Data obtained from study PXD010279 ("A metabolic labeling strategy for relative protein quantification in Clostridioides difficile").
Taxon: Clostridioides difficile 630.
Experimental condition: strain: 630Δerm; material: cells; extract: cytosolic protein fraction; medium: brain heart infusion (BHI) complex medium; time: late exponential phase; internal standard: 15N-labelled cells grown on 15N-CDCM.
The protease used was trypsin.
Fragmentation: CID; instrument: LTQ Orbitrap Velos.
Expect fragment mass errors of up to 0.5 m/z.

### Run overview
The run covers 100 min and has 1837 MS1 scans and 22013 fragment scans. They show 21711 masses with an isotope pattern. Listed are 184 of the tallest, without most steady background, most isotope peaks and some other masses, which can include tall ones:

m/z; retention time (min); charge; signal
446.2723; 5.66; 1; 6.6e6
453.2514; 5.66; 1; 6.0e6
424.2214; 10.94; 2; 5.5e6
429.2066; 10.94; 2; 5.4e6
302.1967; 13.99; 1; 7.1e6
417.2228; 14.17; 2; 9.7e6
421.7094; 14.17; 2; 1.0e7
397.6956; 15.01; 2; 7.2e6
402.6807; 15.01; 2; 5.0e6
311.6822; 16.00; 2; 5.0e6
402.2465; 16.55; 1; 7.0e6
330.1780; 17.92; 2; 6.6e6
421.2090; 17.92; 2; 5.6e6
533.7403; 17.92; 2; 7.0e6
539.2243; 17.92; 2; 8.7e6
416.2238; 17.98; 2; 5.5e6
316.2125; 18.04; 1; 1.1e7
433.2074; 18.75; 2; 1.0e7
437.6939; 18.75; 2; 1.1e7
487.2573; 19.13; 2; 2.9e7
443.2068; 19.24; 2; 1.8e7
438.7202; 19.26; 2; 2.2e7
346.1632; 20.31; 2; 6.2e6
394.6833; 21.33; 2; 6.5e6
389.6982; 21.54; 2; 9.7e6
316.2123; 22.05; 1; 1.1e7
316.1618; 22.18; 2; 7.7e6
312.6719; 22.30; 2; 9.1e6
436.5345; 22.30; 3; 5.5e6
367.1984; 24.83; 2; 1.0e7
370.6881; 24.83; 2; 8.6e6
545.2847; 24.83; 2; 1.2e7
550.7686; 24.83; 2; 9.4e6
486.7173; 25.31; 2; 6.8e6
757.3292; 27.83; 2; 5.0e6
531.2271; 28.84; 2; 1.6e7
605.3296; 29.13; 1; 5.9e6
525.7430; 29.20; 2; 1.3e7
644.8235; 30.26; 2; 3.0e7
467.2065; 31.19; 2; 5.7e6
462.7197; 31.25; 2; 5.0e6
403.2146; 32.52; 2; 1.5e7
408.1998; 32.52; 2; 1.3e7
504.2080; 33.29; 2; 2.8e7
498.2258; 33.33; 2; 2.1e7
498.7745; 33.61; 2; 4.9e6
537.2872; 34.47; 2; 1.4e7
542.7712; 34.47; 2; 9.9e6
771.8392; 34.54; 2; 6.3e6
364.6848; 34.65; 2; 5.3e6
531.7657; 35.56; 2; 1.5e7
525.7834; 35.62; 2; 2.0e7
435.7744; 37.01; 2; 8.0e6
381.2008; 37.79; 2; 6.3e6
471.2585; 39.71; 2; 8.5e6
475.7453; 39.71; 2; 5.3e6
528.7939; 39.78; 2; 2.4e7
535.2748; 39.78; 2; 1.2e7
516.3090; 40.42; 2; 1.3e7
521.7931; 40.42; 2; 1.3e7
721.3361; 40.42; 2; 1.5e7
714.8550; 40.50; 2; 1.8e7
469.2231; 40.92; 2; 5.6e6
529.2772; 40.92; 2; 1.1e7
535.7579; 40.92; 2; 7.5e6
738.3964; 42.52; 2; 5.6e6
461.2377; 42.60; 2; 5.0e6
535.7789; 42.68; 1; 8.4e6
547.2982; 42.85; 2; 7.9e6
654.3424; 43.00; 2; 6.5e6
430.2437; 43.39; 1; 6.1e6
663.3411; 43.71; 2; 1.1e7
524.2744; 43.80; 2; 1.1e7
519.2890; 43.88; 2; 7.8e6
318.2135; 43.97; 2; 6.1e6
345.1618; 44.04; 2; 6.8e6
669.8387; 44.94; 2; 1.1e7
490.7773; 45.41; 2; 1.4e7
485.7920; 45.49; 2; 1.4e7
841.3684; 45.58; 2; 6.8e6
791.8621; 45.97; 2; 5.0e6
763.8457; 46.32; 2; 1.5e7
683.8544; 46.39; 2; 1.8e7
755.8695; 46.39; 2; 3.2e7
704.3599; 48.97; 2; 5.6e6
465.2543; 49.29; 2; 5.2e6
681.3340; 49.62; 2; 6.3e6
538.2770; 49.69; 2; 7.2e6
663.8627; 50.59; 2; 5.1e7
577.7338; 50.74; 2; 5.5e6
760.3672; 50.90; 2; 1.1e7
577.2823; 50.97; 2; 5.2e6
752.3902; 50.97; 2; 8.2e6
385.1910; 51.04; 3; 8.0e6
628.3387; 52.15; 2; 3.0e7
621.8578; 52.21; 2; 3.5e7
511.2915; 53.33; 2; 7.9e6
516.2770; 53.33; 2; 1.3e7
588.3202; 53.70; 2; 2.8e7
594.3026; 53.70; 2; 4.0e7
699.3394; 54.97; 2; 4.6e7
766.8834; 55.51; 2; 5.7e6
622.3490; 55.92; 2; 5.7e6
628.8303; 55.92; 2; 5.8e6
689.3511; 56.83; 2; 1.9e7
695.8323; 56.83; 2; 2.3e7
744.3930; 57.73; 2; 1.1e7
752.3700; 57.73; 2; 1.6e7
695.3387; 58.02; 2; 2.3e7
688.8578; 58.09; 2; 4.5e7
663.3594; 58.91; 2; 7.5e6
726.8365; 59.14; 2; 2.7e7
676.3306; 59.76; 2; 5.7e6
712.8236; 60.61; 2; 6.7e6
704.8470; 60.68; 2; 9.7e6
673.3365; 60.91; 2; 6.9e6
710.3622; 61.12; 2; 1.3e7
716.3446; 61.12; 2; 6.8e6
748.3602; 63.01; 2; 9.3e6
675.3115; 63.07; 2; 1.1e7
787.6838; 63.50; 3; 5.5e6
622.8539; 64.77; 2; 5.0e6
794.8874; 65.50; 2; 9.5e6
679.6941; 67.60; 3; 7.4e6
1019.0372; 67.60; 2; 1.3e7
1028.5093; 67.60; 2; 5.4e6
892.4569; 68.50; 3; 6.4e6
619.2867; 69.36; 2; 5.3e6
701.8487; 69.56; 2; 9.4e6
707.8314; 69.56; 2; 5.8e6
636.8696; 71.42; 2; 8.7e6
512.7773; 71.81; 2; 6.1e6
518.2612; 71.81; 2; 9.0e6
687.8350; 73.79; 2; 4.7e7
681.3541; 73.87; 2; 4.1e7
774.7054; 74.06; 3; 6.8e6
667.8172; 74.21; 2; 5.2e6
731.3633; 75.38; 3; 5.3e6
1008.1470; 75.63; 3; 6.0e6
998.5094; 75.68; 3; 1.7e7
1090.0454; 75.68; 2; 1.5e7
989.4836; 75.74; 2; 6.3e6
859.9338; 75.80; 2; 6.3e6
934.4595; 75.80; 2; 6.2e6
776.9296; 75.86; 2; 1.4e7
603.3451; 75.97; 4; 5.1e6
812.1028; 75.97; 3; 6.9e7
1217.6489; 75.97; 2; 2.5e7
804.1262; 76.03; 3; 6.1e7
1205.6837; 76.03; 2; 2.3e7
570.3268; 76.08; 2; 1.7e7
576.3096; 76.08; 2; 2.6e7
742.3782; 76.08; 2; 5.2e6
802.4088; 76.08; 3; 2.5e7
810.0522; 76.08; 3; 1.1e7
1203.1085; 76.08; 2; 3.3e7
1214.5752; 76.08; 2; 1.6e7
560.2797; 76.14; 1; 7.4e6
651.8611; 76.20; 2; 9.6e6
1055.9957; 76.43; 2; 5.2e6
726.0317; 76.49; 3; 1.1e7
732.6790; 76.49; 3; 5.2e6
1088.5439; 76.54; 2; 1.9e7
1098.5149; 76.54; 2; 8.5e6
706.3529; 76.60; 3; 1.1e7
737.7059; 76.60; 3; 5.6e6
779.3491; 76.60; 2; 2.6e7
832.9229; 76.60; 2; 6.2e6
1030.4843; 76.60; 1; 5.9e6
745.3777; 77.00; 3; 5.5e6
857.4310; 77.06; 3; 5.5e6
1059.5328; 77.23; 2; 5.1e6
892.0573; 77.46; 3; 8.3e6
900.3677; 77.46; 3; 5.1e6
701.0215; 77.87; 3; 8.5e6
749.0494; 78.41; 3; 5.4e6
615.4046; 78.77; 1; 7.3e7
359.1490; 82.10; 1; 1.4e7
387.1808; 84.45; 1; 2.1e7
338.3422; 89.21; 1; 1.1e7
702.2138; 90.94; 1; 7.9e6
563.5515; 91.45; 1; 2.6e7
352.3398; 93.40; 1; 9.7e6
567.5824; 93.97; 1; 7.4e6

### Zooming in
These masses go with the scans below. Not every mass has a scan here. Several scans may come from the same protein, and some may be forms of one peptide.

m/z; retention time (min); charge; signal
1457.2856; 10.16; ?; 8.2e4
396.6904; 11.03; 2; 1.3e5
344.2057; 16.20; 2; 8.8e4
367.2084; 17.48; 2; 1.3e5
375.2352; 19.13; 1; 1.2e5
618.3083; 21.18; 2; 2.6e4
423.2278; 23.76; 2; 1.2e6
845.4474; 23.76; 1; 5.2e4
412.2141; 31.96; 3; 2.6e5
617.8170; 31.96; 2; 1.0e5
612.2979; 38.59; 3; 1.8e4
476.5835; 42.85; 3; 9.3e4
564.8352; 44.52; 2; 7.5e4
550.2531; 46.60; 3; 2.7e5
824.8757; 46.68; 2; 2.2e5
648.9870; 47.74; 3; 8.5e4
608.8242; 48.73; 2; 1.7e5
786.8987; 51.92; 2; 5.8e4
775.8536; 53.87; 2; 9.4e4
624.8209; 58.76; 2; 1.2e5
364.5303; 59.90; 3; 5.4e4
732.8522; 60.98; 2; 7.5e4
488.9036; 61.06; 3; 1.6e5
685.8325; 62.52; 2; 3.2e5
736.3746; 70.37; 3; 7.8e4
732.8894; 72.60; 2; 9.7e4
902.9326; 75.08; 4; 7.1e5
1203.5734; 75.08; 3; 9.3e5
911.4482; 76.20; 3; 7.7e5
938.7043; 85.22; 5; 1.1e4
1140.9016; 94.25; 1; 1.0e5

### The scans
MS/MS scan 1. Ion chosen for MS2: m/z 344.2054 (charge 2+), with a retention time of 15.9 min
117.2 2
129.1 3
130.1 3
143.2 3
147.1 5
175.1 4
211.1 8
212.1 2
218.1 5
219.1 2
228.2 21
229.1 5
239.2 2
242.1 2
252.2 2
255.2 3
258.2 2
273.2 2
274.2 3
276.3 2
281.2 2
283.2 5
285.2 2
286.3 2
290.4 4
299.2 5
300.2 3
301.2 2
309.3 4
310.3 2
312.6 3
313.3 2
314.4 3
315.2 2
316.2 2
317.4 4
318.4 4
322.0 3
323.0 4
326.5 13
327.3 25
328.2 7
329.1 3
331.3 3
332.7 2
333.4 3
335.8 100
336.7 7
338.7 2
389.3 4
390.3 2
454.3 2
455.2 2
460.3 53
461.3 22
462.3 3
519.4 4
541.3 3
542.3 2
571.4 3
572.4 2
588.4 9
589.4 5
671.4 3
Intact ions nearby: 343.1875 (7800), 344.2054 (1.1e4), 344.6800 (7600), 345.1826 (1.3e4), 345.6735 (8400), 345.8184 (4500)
Putative IDs: unassigned

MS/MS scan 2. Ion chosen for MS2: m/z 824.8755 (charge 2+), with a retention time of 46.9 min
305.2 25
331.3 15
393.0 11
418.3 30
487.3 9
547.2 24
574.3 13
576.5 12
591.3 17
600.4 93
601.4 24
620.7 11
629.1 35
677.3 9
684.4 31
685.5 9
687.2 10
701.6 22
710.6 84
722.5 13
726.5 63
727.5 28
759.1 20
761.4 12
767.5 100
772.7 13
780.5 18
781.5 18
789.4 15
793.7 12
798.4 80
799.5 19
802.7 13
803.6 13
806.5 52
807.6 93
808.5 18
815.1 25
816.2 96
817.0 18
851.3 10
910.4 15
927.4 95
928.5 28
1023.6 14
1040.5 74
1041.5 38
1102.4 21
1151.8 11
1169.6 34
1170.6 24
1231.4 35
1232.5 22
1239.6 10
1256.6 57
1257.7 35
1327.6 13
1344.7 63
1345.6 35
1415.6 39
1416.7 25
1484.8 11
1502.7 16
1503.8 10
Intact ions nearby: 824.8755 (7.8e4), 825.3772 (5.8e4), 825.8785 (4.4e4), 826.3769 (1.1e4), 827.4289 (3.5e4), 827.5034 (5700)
Putative IDs:
#1 DNYSELENHEIASK, probability 99%
Labelled peaks: 767.5 is y13++, 816.2 is parent-H2O++, 927.4 is y8, 710.6 is y12++, 798.4 is y7, 1040.5 is y9, 1344.7 is b11, 1256.6 is y11, 1415.6 is b12, 1041.5 is y9 13C, 1345.6 is b11 13C, 1257.7 is y11 13C, 1231.4 is b10, 629.1 is y11++, 1169.6 is y10, 684.4 is y6, 418.3 is y4, 928.5 is y8 13C, 1416.7 is b12 13C, 305.2 is y3, 1170.6 is y10 13C, 547.2 is y5, 1232.5 is b10 13C, 1102.4 is b9, 799.5 is y7 13C, 591.3 is b5-H2O, 1502.7 is b13, 910.4 is y8-NH3, 1327.6 is b11-NH3, 1239.6 is y11-NH3, 1503.8 is b13 13C, 851.3 is b7, 685.5 is y6 13C

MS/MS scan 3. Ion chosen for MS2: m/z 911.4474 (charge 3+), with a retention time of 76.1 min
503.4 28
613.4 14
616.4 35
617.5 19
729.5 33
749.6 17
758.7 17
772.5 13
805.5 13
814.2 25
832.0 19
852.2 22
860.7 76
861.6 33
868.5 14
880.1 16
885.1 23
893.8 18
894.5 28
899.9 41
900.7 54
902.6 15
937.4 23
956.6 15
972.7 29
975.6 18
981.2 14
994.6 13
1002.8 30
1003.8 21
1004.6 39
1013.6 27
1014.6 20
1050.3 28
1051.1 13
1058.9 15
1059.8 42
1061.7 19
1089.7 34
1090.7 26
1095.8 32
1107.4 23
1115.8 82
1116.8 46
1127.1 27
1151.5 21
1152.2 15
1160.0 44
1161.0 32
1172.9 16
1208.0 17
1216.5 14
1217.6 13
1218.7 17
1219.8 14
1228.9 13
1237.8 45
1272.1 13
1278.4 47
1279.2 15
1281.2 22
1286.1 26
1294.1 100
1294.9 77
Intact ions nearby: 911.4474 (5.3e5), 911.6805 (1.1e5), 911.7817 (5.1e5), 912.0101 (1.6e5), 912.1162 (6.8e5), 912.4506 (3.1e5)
Putative IDs:
#1 ATEIEDLQLGKDNSENDMLLNEIK, probability 99%
Labelled peaks: 1294.1 is b23++, 1115.8 is b20++, 860.7 is y15++ or y7, 1160.0 is y20++, 616.4 is y5, 1089.7 is y9, 729.5 is y6, 1002.8 is b18++, 503.4 is y4, 1013.6 is b9, 1090.7 is y9 13C, 937.4 is b17++, 1014.6 is b9 13C, 832.0 is y14++, 975.6 is y8, 1218.7 is y10, 1172.9 is b21++, 1219.8 is y10 13C, 1216.5 is y21++, 981.2 is y17++, 772.5 is b7

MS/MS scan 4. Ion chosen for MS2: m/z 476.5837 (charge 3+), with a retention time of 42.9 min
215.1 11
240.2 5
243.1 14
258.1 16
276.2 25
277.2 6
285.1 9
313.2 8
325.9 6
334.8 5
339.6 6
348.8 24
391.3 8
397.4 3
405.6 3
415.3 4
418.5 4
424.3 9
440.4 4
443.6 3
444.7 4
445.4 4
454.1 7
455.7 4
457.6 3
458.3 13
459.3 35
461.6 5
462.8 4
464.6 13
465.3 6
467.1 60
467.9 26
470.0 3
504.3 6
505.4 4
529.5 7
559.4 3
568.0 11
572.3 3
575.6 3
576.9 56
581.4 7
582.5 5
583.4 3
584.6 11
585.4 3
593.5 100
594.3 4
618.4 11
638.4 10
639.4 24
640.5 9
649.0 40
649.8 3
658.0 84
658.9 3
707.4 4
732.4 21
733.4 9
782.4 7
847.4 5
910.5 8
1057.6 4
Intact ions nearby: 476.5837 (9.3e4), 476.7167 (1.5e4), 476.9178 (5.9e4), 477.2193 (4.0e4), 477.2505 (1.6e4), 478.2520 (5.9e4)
Putative IDs:
#1 IEKPIN[Deamidated]NNLDEK, probability 85%
#2 IEKPINN[Deamidated]NLDEK, probability 10%
The peaks do not settle the modification site.
Labelled peaks under the best match: 593.5 is y10++, 658.0 is y11++, 576.9 is b10++, 649.0 is y11-H2O++, 276.2 is y2, 348.8 is b6++, 732.4 is y6, 258.1 is y2-H2O, 243.1 is b2, 215.1 is a2, 618.4 is y5, 568.0 is b10-H2O++, 424.3 is y7++, 733.4 is y6 13C, 391.3 is y3, 581.4 is b5, 529.5 is y9++, 504.3 is y4, 847.4 is y7, 440.4 is a4, 1057.6 is y9

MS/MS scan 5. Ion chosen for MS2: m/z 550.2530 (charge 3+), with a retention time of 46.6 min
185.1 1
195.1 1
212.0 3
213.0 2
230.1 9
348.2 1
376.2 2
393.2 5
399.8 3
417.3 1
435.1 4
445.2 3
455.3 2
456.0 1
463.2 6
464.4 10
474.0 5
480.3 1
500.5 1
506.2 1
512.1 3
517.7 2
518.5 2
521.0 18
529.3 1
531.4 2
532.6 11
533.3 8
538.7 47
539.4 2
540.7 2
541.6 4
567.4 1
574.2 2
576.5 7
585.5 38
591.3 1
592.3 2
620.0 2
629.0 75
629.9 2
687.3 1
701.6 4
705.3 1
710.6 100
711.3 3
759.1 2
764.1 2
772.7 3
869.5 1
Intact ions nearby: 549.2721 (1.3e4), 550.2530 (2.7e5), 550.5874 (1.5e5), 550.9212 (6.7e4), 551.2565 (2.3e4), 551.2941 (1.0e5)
Putative IDs:
#1 DNYSELENHEIASK, probability 90%
Labelled peaks: 710.6 is y12++, 629.0 is y11++, 585.5 is y10++, 521.0 is y9++, 464.4 is y8++, 230.1 is b2, 463.2 is b4-NH3, 393.2 is b3, 399.8 is y7++, 212.0 is b2-H2O, 455.3 is y8-H2O++

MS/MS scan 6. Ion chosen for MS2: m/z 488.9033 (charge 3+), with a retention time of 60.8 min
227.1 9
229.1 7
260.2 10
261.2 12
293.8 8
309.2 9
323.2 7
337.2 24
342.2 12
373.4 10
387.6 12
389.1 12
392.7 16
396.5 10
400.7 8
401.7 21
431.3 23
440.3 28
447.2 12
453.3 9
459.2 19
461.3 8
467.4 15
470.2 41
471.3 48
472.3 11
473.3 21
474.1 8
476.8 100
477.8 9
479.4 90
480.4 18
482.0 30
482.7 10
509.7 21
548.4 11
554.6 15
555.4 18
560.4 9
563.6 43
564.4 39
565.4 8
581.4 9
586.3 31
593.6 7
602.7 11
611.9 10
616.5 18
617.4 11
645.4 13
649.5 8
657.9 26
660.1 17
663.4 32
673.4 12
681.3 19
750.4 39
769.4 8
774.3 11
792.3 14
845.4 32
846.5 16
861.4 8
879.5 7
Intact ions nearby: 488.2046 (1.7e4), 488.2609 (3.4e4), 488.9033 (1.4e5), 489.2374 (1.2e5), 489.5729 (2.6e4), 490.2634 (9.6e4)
Putative IDs:
#1 NKTEISEDTWNK, probability 99%
Labelled peaks: 663.4 is y5, 586.3 is b5, 440.3 is y7++, 337.2 is b6++, 473.3 is b4, 401.7 is b7++, 459.2 is b8++, 660.1 is b11++, 792.3 is y6, 673.4 is b6, 261.2 is y2, 447.2 is y3, 548.4 is y4, 611.9 is y10++, 861.4 is y7-H2O, 293.8 is b5++, 879.5 is y7

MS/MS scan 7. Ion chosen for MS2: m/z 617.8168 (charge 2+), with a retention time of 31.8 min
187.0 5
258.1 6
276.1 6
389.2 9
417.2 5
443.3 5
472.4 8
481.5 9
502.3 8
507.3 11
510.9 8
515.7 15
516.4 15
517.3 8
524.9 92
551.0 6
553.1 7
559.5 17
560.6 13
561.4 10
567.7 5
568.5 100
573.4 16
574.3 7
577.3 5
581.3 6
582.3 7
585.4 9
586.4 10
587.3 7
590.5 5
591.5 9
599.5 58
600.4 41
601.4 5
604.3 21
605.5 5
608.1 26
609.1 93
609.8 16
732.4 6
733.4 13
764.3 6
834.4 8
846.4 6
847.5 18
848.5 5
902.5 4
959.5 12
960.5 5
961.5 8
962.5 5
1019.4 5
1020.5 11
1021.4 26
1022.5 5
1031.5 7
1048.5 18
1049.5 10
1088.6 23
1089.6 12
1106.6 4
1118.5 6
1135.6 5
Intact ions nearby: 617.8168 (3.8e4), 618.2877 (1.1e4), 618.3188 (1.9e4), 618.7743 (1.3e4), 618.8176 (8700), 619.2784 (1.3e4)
Putative IDs:
#1 VSSNNESKLEK, probability 99%
Labelled peaks: 568.5 is y10++, 609.1 is parent-H2O++, 524.9 is y9++, 1088.6 is b10, 604.3 is y5, 847.5 is y7, 1048.5 is y9, 559.5 is y10-H2O++, 609.8 is parent-NH3++, 733.4 is y6, 1089.6 is b10 13C, 959.5 is b9, 1049.5 is y9 13C, 586.4 is y5-H2O, 389.2 is y3, 481.5 is y8++, 961.5 is y8, 472.4 is y8-H2O++, 502.3 is b5, 517.3 is y4, 1031.5 is y9-NH3, 258.1 is y2-H2O, 1118.5 is y10-NH3, 846.4 is b8, 276.1 is y2, 848.5 is y7 13C, 605.5 is y5 13C, 187.0 is b2, 960.5 is b9 13C, 962.5 is y8 13C, 1135.6 is y10

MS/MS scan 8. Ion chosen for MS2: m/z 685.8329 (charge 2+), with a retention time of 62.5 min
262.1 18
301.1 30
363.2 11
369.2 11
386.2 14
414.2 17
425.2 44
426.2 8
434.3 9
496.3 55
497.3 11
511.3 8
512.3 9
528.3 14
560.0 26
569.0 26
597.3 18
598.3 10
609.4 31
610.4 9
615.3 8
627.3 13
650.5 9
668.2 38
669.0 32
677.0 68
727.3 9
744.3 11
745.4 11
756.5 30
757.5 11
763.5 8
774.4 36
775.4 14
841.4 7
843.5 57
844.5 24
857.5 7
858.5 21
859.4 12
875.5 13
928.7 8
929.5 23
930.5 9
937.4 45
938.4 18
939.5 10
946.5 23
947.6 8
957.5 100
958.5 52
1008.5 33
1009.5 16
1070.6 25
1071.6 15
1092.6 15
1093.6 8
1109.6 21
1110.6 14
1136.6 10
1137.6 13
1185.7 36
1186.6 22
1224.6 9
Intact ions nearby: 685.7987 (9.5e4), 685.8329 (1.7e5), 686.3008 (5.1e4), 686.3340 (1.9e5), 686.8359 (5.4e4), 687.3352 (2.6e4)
Putative IDs:
#1 ANDLNSFLAYDK, probability 99%
Labelled peaks: 957.5 is y8, 677.0 is parent-H2O++, 843.5 is y7, 496.3 is y4, 958.5 is y8 13C, 425.2 is y3, 1185.7 is y10, 609.4 is y5, 756.5 is y6, 301.1 is b3, 1070.6 is y9, 844.5 is y7 13C, 946.5 is b9, 929.5 is b9-NH3, 1186.6 is y10 13C, 858.5 is b8-NH3, 1109.6 is b10, 597.3 is b6-H2O, 262.1 is y2, 414.2 is b4, 1092.6 is b10-NH3, 1071.6 is y9 13C, 528.3 is b5, 386.2 is a4, 1110.6 is b10 13C, 875.5 is b8, 859.4 is b8-NH3 13C, 745.4 is b7-NH3, 757.5 is y6 13C, 497.3 is y4 13C, 744.3 is b7-H2O, 930.5 is b9-NH3 13C, 610.4 is y5 13C, 1224.6 is b11, 650.5 is y11++, 426.2 is y3 13C, 947.6 is b9 13C, 1093.6 is b10-NH3 13C, 615.3 is b6, 511.3 is b5-NH3, 857.5 is b8-H2O

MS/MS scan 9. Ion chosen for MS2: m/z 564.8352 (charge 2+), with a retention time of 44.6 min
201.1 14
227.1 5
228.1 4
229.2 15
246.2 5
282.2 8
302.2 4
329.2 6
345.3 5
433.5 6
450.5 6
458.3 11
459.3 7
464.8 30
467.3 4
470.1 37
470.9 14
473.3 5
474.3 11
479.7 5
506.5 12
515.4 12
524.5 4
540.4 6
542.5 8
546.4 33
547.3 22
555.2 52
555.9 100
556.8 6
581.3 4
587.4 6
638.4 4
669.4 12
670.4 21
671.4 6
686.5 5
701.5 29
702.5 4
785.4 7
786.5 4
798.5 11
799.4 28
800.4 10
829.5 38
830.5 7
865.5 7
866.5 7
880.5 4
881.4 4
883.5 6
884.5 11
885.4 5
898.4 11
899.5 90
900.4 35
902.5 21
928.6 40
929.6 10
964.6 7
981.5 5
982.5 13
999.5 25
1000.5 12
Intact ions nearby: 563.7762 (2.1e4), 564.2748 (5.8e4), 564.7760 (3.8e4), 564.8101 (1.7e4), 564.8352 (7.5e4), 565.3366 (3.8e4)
Putative IDs:
#1 VTVQNLEVVK, probability 99%
Labelled peaks: 555.9 is parent-H2O++, 928.6 is y8, 829.5 is y7, 464.8 is y8++, 701.5 is y6, 229.2 is y2-NH3, 201.1 is b2, 982.5 is b9, 515.4 is y9++, 506.5 is y9-H2O++, 474.3 is y4, 929.6 is y8 13C, 282.2 is b3-H2O, 865.5 is b8-H2O, 830.5 is y7 13C, 964.6 is b9-H2O, 883.5 is b8, 587.4 is y5, 345.3 is y3, 246.2 is y2, 638.4 is b6-NH3, 702.5 is y6 13C

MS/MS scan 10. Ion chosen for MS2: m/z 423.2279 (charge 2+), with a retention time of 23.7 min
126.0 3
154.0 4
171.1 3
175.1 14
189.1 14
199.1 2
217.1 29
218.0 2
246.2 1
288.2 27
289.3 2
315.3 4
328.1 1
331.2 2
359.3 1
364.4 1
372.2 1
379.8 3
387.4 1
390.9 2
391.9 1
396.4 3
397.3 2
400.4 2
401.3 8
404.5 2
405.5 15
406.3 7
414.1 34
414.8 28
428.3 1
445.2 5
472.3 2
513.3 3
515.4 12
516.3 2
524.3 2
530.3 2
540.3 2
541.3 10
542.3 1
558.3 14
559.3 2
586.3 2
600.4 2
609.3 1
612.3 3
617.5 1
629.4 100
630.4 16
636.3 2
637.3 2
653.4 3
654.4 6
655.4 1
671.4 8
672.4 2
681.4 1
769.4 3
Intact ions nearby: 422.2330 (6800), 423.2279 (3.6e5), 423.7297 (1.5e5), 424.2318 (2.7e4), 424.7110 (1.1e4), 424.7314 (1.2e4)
Putative IDs:
#1 SENNIIR, probability 99%
Labelled peaks: 629.4 is y5, 414.1 is parent-H2O++, 217.1 is b2, 288.2 is y2, 630.4 is y5 13C, 558.3 is b5, 175.1 is y1, 189.1 is a2, 515.4 is y4, 541.3 is b5-NH3, 671.4 is b6, 401.3 is y3, 654.4 is b6-NH3, 445.2 is b4, 315.3 is y5++, 612.3 is y5-NH3, 379.8 is y6++, 653.4 is b6-H2O, 540.3 is b5-H2O, 516.3 is y4 13C, 559.3 is b5 13C, 672.4 is b6 13C, 655.4 is b6-NH3 13C, 542.3 is b5-NH3 13C

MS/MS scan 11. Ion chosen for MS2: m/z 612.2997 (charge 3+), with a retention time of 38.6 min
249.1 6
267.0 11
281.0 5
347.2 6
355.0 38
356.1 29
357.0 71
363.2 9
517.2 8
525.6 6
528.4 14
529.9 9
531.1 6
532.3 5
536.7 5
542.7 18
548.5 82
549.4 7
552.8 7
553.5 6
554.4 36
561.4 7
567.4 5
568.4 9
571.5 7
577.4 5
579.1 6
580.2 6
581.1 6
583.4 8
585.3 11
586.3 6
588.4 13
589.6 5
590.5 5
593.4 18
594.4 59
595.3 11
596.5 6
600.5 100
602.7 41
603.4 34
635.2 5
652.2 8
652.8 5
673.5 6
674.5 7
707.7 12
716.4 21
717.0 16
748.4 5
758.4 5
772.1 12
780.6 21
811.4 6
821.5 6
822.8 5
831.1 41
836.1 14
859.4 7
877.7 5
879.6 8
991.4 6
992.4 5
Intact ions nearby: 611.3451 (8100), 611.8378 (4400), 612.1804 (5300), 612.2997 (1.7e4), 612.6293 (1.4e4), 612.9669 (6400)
Putative IDs:
#1 SSTQQQANNKLTEEEK, probability 75%
#2 something unlisted, probability 25%
Labelled peaks: 831.1 is y14++, 554.4 is y14+++, 780.6 is y13++ or b14++, 836.1 is b15-H2O++, 588.4 is y10++, 517.2 is y4-NH3, 552.8 is y9++, 859.4 is y7-NH3, 635.2 is y5, 748.4 is y6

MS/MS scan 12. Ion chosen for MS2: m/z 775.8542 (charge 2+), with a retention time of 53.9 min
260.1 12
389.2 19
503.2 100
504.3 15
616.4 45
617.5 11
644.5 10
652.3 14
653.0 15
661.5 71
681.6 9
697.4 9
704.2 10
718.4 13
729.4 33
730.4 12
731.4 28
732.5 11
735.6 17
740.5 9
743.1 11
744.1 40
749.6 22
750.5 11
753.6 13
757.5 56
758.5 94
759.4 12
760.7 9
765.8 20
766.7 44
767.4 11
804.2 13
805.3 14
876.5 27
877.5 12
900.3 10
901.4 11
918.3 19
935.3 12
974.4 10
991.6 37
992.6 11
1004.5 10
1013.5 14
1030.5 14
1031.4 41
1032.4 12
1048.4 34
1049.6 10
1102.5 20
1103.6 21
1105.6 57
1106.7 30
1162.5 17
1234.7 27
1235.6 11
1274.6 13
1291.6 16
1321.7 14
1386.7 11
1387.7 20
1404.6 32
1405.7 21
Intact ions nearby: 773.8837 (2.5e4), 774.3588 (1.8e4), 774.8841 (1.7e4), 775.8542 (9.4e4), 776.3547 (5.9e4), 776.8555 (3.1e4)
Relative to scan 3, the neutral mass is about 1181.63 Da lighter. The peaks in common include that scan's y4, y5 and y6.
Putative IDs:
#1 DNSENDM[Oxidation]LLNEIK, probability 99%
Labelled peaks: 503.2 is y4, 661.5 is y11++, 1105.6 is y9, 616.4 is y5, 766.7 is parent-H2O++, 1031.4 is b9-NH3, 991.6 is y8, 1048.4 is b9, 729.4 is y6, 1404.6 is b12, 1106.7 is y9 13C, 876.5 is y7, 1234.7 is y10, 1405.7 is b12 13C, 918.3 is b8-NH3, 389.2 is y3, 1162.5 is b10, 1291.6 is b11, 504.3 is y4 13C, 1321.7 is y11, 805.3 is b7-NH3, 1274.6 is b11-NH3, 718.4 is y12++, 804.2 is b7-H2O, 935.3 is b8, 1032.4 is b9-NH3 13C, 877.5 is y7 13C, 730.4 is y6 13C, 260.1 is y2, 1386.7 is b12-H2O, 1235.6 is y10 13C, 992.6 is y8 13C, 617.5 is y5 13C, 1049.6 is b9 13C, 974.4 is y8-NH3

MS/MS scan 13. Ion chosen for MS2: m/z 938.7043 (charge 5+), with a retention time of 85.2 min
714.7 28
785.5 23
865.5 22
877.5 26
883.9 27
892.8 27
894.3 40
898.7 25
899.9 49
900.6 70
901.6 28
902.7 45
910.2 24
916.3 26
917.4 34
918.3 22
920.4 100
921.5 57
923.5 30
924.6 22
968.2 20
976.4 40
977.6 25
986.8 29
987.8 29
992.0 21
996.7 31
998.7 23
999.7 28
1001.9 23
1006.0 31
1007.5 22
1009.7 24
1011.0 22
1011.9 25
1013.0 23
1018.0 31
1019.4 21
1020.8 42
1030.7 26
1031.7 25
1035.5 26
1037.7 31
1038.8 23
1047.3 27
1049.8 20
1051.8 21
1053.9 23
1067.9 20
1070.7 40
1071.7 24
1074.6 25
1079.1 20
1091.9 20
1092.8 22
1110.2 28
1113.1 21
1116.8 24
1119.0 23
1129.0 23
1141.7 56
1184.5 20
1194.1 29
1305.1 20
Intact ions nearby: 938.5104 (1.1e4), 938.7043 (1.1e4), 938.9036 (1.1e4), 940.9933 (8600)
Putative IDs: no peptide assigned

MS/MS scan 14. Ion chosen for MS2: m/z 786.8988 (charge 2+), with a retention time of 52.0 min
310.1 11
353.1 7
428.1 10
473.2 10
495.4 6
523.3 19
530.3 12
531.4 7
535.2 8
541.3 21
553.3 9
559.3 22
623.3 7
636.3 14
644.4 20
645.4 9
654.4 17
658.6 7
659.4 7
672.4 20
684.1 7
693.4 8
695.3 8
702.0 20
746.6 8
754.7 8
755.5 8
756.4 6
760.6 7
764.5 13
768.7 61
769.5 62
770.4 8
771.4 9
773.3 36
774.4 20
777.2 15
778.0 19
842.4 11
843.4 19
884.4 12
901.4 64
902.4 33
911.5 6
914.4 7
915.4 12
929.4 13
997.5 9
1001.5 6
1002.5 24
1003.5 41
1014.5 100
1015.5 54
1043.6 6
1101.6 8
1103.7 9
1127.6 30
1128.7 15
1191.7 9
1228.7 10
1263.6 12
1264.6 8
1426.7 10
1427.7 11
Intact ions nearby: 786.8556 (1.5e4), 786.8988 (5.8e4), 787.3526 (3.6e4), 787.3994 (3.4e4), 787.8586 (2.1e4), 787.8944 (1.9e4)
Putative IDs:
#1 GISSTIIQENGYYK, probability 99%
Labelled peaks: 1014.5 is y8, 901.4 is y7, 1015.5 is y8 13C, 773.3 is y6, 902.4 is y7 13C, 1127.6 is y9, 559.3 is b6, 541.3 is b6-H2O, 644.4 is y5, 774.4 is y6 13C, 672.4 is b7, 702.0 is y12++, 778.0 is parent-H2O++, 654.4 is b7-H2O, 1128.7 is y9 13C, 929.4 is b9, 530.3 is y4, 884.4 is y7-NH3, 1263.6 is b12, 310.1 is y2, 428.1 is b5-H2O, 1228.7 is y10, 1426.7 is b13, 473.2 is y3, 997.5 is y8-NH3, 645.4 is y5 13C, 1264.6 is b12 13C, 658.6 is y11++, 911.5 is b9-H2O, 1043.6 is b10

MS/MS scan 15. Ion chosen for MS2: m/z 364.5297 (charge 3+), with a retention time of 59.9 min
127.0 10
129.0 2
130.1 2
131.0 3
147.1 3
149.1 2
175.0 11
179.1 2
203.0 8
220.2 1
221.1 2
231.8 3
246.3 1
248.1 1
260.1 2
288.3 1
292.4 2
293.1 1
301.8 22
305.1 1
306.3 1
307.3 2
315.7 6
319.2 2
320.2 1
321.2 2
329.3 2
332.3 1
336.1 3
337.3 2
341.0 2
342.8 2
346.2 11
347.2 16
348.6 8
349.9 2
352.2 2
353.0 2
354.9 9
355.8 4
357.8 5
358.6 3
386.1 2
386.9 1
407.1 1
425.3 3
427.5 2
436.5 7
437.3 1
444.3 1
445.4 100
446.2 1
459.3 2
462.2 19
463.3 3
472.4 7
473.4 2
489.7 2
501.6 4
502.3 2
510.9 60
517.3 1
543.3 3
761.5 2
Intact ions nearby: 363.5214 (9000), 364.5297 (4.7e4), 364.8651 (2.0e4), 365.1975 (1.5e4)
Putative IDs:
#1 AMKEGLDSLK, probability 99%
Labelled peaks: 445.4 is y8++, 510.9 is y9++, 462.2 is y4, 347.2 is y3, 175.0 is a2, 203.0 is b2, 315.7 is b6++, 463.3 is y4 13C, 147.1 is y1, 231.8 is y4++, 129.0 is y1-H2O, 329.3 is y3-H2O

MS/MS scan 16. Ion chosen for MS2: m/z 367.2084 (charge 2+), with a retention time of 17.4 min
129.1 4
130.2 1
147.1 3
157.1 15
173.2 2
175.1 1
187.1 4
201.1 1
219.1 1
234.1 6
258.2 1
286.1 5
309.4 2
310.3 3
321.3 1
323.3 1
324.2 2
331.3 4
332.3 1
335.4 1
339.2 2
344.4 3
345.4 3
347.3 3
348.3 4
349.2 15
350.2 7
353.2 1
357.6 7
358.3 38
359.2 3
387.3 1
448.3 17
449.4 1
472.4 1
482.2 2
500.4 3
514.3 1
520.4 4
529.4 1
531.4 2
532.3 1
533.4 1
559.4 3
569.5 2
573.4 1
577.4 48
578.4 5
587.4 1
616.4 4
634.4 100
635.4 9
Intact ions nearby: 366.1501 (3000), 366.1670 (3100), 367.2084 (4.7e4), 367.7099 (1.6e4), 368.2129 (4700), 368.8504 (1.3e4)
Putative IDs:
#1 VGETLSK, probability 99%
Labelled peaks: 634.4 is y6, 577.4 is y5, 358.3 is parent-H2O++, 448.3 is y4, 157.1 is b2, 635.4 is y6 13C, 234.1 is y2, 286.1 is b3, 578.4 is y5 13C, 616.4 is y6-H2O, 347.3 is y3, 500.4 is b5, 147.1 is y1, 449.4 is y4 13C

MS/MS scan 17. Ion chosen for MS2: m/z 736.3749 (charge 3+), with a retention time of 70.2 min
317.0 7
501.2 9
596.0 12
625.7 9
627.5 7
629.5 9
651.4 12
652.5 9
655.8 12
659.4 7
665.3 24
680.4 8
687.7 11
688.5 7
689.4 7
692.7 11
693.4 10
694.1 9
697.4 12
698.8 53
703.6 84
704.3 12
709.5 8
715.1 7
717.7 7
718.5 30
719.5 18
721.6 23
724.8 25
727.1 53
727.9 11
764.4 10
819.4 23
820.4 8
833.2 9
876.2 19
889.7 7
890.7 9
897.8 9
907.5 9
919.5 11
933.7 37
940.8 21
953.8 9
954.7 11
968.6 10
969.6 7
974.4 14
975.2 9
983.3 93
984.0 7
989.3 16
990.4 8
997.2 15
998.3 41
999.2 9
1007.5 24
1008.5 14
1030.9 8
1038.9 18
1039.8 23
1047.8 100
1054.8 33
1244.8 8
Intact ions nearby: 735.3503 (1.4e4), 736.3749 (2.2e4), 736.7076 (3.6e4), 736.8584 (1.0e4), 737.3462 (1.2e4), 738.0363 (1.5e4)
Putative IDs: none found

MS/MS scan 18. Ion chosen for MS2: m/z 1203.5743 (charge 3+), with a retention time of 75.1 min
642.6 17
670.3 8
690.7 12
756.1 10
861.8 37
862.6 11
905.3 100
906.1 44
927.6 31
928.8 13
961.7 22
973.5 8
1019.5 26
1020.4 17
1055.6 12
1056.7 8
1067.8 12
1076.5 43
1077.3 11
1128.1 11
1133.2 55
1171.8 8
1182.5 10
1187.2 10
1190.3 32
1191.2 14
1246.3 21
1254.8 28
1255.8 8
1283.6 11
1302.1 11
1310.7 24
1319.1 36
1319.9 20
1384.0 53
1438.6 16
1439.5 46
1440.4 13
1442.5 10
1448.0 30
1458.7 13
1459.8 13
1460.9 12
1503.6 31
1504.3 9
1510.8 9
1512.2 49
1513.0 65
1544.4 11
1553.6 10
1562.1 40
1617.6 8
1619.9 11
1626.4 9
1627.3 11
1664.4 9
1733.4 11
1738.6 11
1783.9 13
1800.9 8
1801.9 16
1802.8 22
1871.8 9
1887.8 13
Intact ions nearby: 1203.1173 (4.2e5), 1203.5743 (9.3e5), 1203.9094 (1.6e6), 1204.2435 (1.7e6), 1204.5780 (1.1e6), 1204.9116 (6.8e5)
Putative IDs:
#1 DNEEVEQEEENLNDISPDIILDKPVENNQVK, probability 90%
Labelled peaks: 905.3 is y16++, 1512.2 is y26++, 1439.5 is b25++, 1076.5 is y19++, 861.8 is y15++, 1319.1 is y23++, 927.6 is y8, 1019.5 is y18++, 961.7 is y17++, 642.6 is y11++, 928.8 is y8 13C, 1459.8 is b12 13C, 1887.8 is b16, 1458.7 is b12, 1055.6 is y9, 1738.6 is y30-H2O++, 1283.6 is y11, 1504.3 is b26++, 1800.9 is b15, 1056.7 is y9 13C, 973.5 is b8

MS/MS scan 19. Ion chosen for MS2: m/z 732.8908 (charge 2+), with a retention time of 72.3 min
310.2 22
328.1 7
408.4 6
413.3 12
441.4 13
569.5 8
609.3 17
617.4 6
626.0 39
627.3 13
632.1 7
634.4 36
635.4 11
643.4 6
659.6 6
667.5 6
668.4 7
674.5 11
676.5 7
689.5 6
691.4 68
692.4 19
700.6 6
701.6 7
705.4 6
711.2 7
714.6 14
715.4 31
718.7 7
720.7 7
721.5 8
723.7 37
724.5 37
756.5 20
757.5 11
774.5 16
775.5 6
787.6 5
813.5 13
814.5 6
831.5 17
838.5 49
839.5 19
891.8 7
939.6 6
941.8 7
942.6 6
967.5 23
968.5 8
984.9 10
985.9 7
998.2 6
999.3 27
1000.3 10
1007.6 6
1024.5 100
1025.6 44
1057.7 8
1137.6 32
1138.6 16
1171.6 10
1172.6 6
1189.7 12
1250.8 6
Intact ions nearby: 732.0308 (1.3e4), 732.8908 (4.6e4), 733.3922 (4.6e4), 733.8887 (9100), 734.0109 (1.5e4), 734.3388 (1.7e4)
Putative IDs:
#1 LTIIGEFGPENFK, probability 99%
Labelled peaks: 1024.5 is y9, 691.4 is y6, 838.5 is y7, 1025.6 is y9 13C, 626.0 is y11++, 723.7 is parent-H2O++, 634.4 is y5, 1137.6 is y10, 967.5 is y8, 310.2 is b3-H2O, 756.5 is b7-H2O, 692.4 is y6 13C, 839.5 is y7 13C, 831.5 is b8, 1138.6 is y10 13C, 774.5 is b7, 627.3 is b6, 813.5 is b8-H2O, 441.4 is b4, 413.3 is a4, 757.5 is b7-H2O 13C, 635.4 is y5 13C, 1171.6 is b11, 1057.7 is b10, 968.5 is y8 13C, 569.5 is y10++, 676.5 is y12++, 328.1 is b3, 1250.8 is y11, 1007.6 is y9-NH3, 1172.6 is b11 13C, 775.5 is b7 13C, 408.4 is y3

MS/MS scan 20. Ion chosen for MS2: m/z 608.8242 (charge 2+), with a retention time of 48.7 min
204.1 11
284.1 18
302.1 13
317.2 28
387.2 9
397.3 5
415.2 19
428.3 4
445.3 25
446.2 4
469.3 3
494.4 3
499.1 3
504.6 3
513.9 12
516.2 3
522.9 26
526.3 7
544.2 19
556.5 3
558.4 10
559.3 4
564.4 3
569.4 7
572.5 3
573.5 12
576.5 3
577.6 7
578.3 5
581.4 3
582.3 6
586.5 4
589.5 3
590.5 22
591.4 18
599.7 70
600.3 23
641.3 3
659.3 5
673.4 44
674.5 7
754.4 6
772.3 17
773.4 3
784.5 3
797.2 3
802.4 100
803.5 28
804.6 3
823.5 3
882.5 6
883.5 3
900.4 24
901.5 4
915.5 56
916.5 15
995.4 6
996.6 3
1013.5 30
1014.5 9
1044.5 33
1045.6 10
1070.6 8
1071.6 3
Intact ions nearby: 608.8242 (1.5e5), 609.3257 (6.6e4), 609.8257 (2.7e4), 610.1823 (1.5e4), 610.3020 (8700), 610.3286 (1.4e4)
Putative IDs:
#1 ATEIEDLQLGK, probability 99%
Labelled peaks: 802.4 is y7, 599.7 is parent-H2O++, 915.5 is y8, 673.4 is y6, 1044.5 is y9, 1013.5 is b9, 317.2 is y3, 803.5 is y7 13C, 522.9 is y9++, 445.3 is y4, 900.4 is b8, 544.2 is b5, 415.2 is b4, 284.1 is b3-H2O, 772.3 is b7, 916.5 is y8 13C, 302.1 is b3, 573.5 is y10++, 513.9 is y9-H2O++, 204.1 is y2, 1045.6 is y9 13C, 558.4 is y5, 387.2 is a4, 1014.5 is b9 13C, 1070.6 is b10, 674.5 is y6 13C, 526.3 is b5-H2O, 754.4 is b7-H2O, 995.4 is b9-H2O, 882.5 is b8-H2O, 659.3 is b6, 397.3 is b4-H2O, 446.2 is y4 13C, 901.5 is b8 13C, 559.3 is y5 13C, 784.5 is y7-H2O, 773.4 is b7 13C, 516.2 is a5, 1071.6 is b10 13C, 641.3 is b6-H2O

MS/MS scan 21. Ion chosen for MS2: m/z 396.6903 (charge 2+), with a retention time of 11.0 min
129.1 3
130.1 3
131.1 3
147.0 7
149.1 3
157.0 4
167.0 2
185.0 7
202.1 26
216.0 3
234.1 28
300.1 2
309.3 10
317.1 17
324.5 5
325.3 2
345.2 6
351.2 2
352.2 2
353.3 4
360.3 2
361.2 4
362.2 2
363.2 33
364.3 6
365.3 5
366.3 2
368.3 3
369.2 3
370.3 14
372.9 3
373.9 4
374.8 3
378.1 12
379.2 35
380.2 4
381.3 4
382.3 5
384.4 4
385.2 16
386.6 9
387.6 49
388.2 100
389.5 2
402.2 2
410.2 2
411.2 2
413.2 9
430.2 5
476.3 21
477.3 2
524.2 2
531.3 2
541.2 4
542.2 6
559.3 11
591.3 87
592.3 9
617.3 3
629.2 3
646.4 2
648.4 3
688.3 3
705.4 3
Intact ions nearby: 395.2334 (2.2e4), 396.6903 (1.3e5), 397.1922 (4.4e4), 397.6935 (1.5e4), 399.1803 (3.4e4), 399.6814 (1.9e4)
Putative IDs:
#1 SNDIESK, probability 99%
Labelled peaks: 591.3 is y5, 387.6 is parent-H2O++, 363.2 is y3, 234.1 is y2, 202.1 is b2, 476.3 is y4, 317.1 is b3, 559.3 is b5, 592.3 is y5 13C, 413.2 is b4-NH3, 185.0 is b2-NH3, 147.0 is y1, 542.2 is b5-NH3, 364.3 is y3 13C, 345.2 is y3-H2O, 430.2 is b4, 541.2 is b5-H2O, 705.4 is y6, 629.2 is b6-NH3, 129.1 is y1-H2O, 688.3 is y6-NH3, 402.2 is a4, 477.3 is y4 13C, 300.1 is b3-NH3, 646.4 is b6

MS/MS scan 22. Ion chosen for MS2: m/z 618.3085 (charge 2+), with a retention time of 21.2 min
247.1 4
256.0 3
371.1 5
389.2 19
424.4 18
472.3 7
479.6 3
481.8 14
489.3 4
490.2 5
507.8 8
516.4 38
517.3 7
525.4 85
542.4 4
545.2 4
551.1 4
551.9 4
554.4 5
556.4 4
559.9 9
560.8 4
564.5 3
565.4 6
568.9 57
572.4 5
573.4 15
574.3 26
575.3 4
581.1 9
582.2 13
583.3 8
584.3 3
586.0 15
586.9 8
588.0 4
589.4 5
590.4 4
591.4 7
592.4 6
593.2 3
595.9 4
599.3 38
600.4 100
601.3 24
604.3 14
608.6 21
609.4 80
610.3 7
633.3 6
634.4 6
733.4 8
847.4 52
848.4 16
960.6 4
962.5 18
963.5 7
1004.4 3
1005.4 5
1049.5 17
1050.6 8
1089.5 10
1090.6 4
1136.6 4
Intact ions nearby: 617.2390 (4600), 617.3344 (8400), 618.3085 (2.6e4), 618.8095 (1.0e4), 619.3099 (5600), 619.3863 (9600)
Relative to scan 7, the neutral mass is about 0.98 Da heavier. The peaks in common include scan 7's y4, y5, y6, y7, y8++ and y10++.
Putative IDs:
#1 VSSN[Deamidated]NESKLEK, probability 60%
#2 VSSNN[Deamidated]ESKLEK, probability 35%
The peaks do not settle the modification site.
Labelled peaks under the best match: 525.4 is y9++, 609.4 is parent-H2O++, 568.9 is y10++, 847.4 is y7, 516.4 is y9-H2O++, 389.2 is b4 or y3, 962.5 is y8, 424.4 is y7++ or b8++, 1049.5 is y9, 848.4 is y7 13C, 481.8 is y8++, 604.3 is y5, 1089.5 is b10, 559.9 is y10-H2O++, 1050.6 is y9 13C, 733.4 is y6, 963.5 is y8 13C, 517.3 is y4, 960.6 is b9, 1136.6 is y10, 1090.6 is b10 13C, 256.0 is b3-H2O

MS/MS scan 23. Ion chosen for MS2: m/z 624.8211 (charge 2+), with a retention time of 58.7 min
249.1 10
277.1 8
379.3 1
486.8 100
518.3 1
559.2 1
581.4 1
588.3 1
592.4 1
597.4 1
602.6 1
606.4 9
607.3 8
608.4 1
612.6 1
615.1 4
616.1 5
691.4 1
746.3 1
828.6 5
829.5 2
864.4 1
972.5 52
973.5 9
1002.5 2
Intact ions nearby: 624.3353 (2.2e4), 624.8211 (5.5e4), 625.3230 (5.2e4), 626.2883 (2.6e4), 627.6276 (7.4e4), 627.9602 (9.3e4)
Putative IDs:
#1 YIPEIDELEK, probability 90%
Labelled peaks: 486.8 is y8++, 972.5 is y8, 249.1 is a2, 277.1 is b2, 518.3 is y4

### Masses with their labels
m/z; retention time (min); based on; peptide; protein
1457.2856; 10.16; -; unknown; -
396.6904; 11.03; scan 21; SNDIESK; Sporulation protein (Q183F0)
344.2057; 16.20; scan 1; unknown; -
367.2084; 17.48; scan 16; VGETLSK; cwp2
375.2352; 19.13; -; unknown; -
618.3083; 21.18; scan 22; VSSN[Deamidated]NESKLEK (site uncertain); Sporulation protein (Q183F0)
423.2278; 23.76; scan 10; SENNIIR; Sporulation protein (Q183F0)
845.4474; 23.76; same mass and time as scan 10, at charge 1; SENNIIR; Sporulation protein (Q183F0)
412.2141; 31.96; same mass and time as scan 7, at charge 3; VSSNNESKLEK; Sporulation protein (Q183F0)
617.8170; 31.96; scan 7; VSSNNESKLEK; Sporulation protein (Q183F0)
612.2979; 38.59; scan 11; SSTQQQANNKLTEEEK (uncertain); Sporulation protein (Q183F0), if the peptide is right
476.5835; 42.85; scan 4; IEKPIN[Deamidated]NNLDEK (site uncertain); Sporulation protein (Q183F0)
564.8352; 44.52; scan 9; VTVQNLEVVK; rplC
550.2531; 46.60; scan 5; DNYSELENHEIASK; Sporulation protein (Q183F0)
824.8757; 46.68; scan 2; DNYSELENHEIASK; Sporulation protein (Q183F0)
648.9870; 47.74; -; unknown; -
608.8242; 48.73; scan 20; ATEIEDLQLGK; Sporulation protein (Q183F0)
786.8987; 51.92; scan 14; GISSTIIQENGYYK; Sporulation protein (Q183F0)
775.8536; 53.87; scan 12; DNSENDM[Oxidation]LLNEIK; Sporulation protein (Q183F0)
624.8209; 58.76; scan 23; YIPEIDELEK; Sporulation protein (Q183F0)
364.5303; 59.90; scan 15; AMKEGLDSLK; Sporulation protein (Q183F0)
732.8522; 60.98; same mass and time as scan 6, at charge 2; NKTEISEDTWNK; Sporulation protein (Q183F0)
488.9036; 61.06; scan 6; NKTEISEDTWNK; Sporulation protein (Q183F0)
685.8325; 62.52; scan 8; ANDLNSFLAYDK; Sporulation protein (Q183F0)
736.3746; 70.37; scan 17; unknown; -
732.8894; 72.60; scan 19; LTIIGEFGPENFK; Sporulation protein (Q183F0)
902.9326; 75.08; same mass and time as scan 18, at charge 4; DNEEVEQEEENLNDISPDIILDKPVENNQVK; Sporulation protein (Q183F0)
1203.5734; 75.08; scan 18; DNEEVEQEEENLNDISPDIILDKPVENNQVK; Sporulation protein (Q183F0)
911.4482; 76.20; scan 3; ATEIEDLQLGKDNSENDMLLNEIK; Sporulation protein (Q183F0)
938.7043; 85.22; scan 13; unknown; -
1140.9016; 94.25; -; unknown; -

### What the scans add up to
- Scans 2, 3, 4, 5, 6, 7, 8, 10, 12, 14, 15, 18, 19, 20, 21, 22 and 23: 15 peptides of Sporulation protein (CD630_27170, Q183F0). These scans cover residues 5-11, 80-89, 105-126, 215-238, 248-254, 324-336, 345-356, 363-376, 469-499, 528-550 and 745-758 of its 847 residues. Scan 11 may belong here too.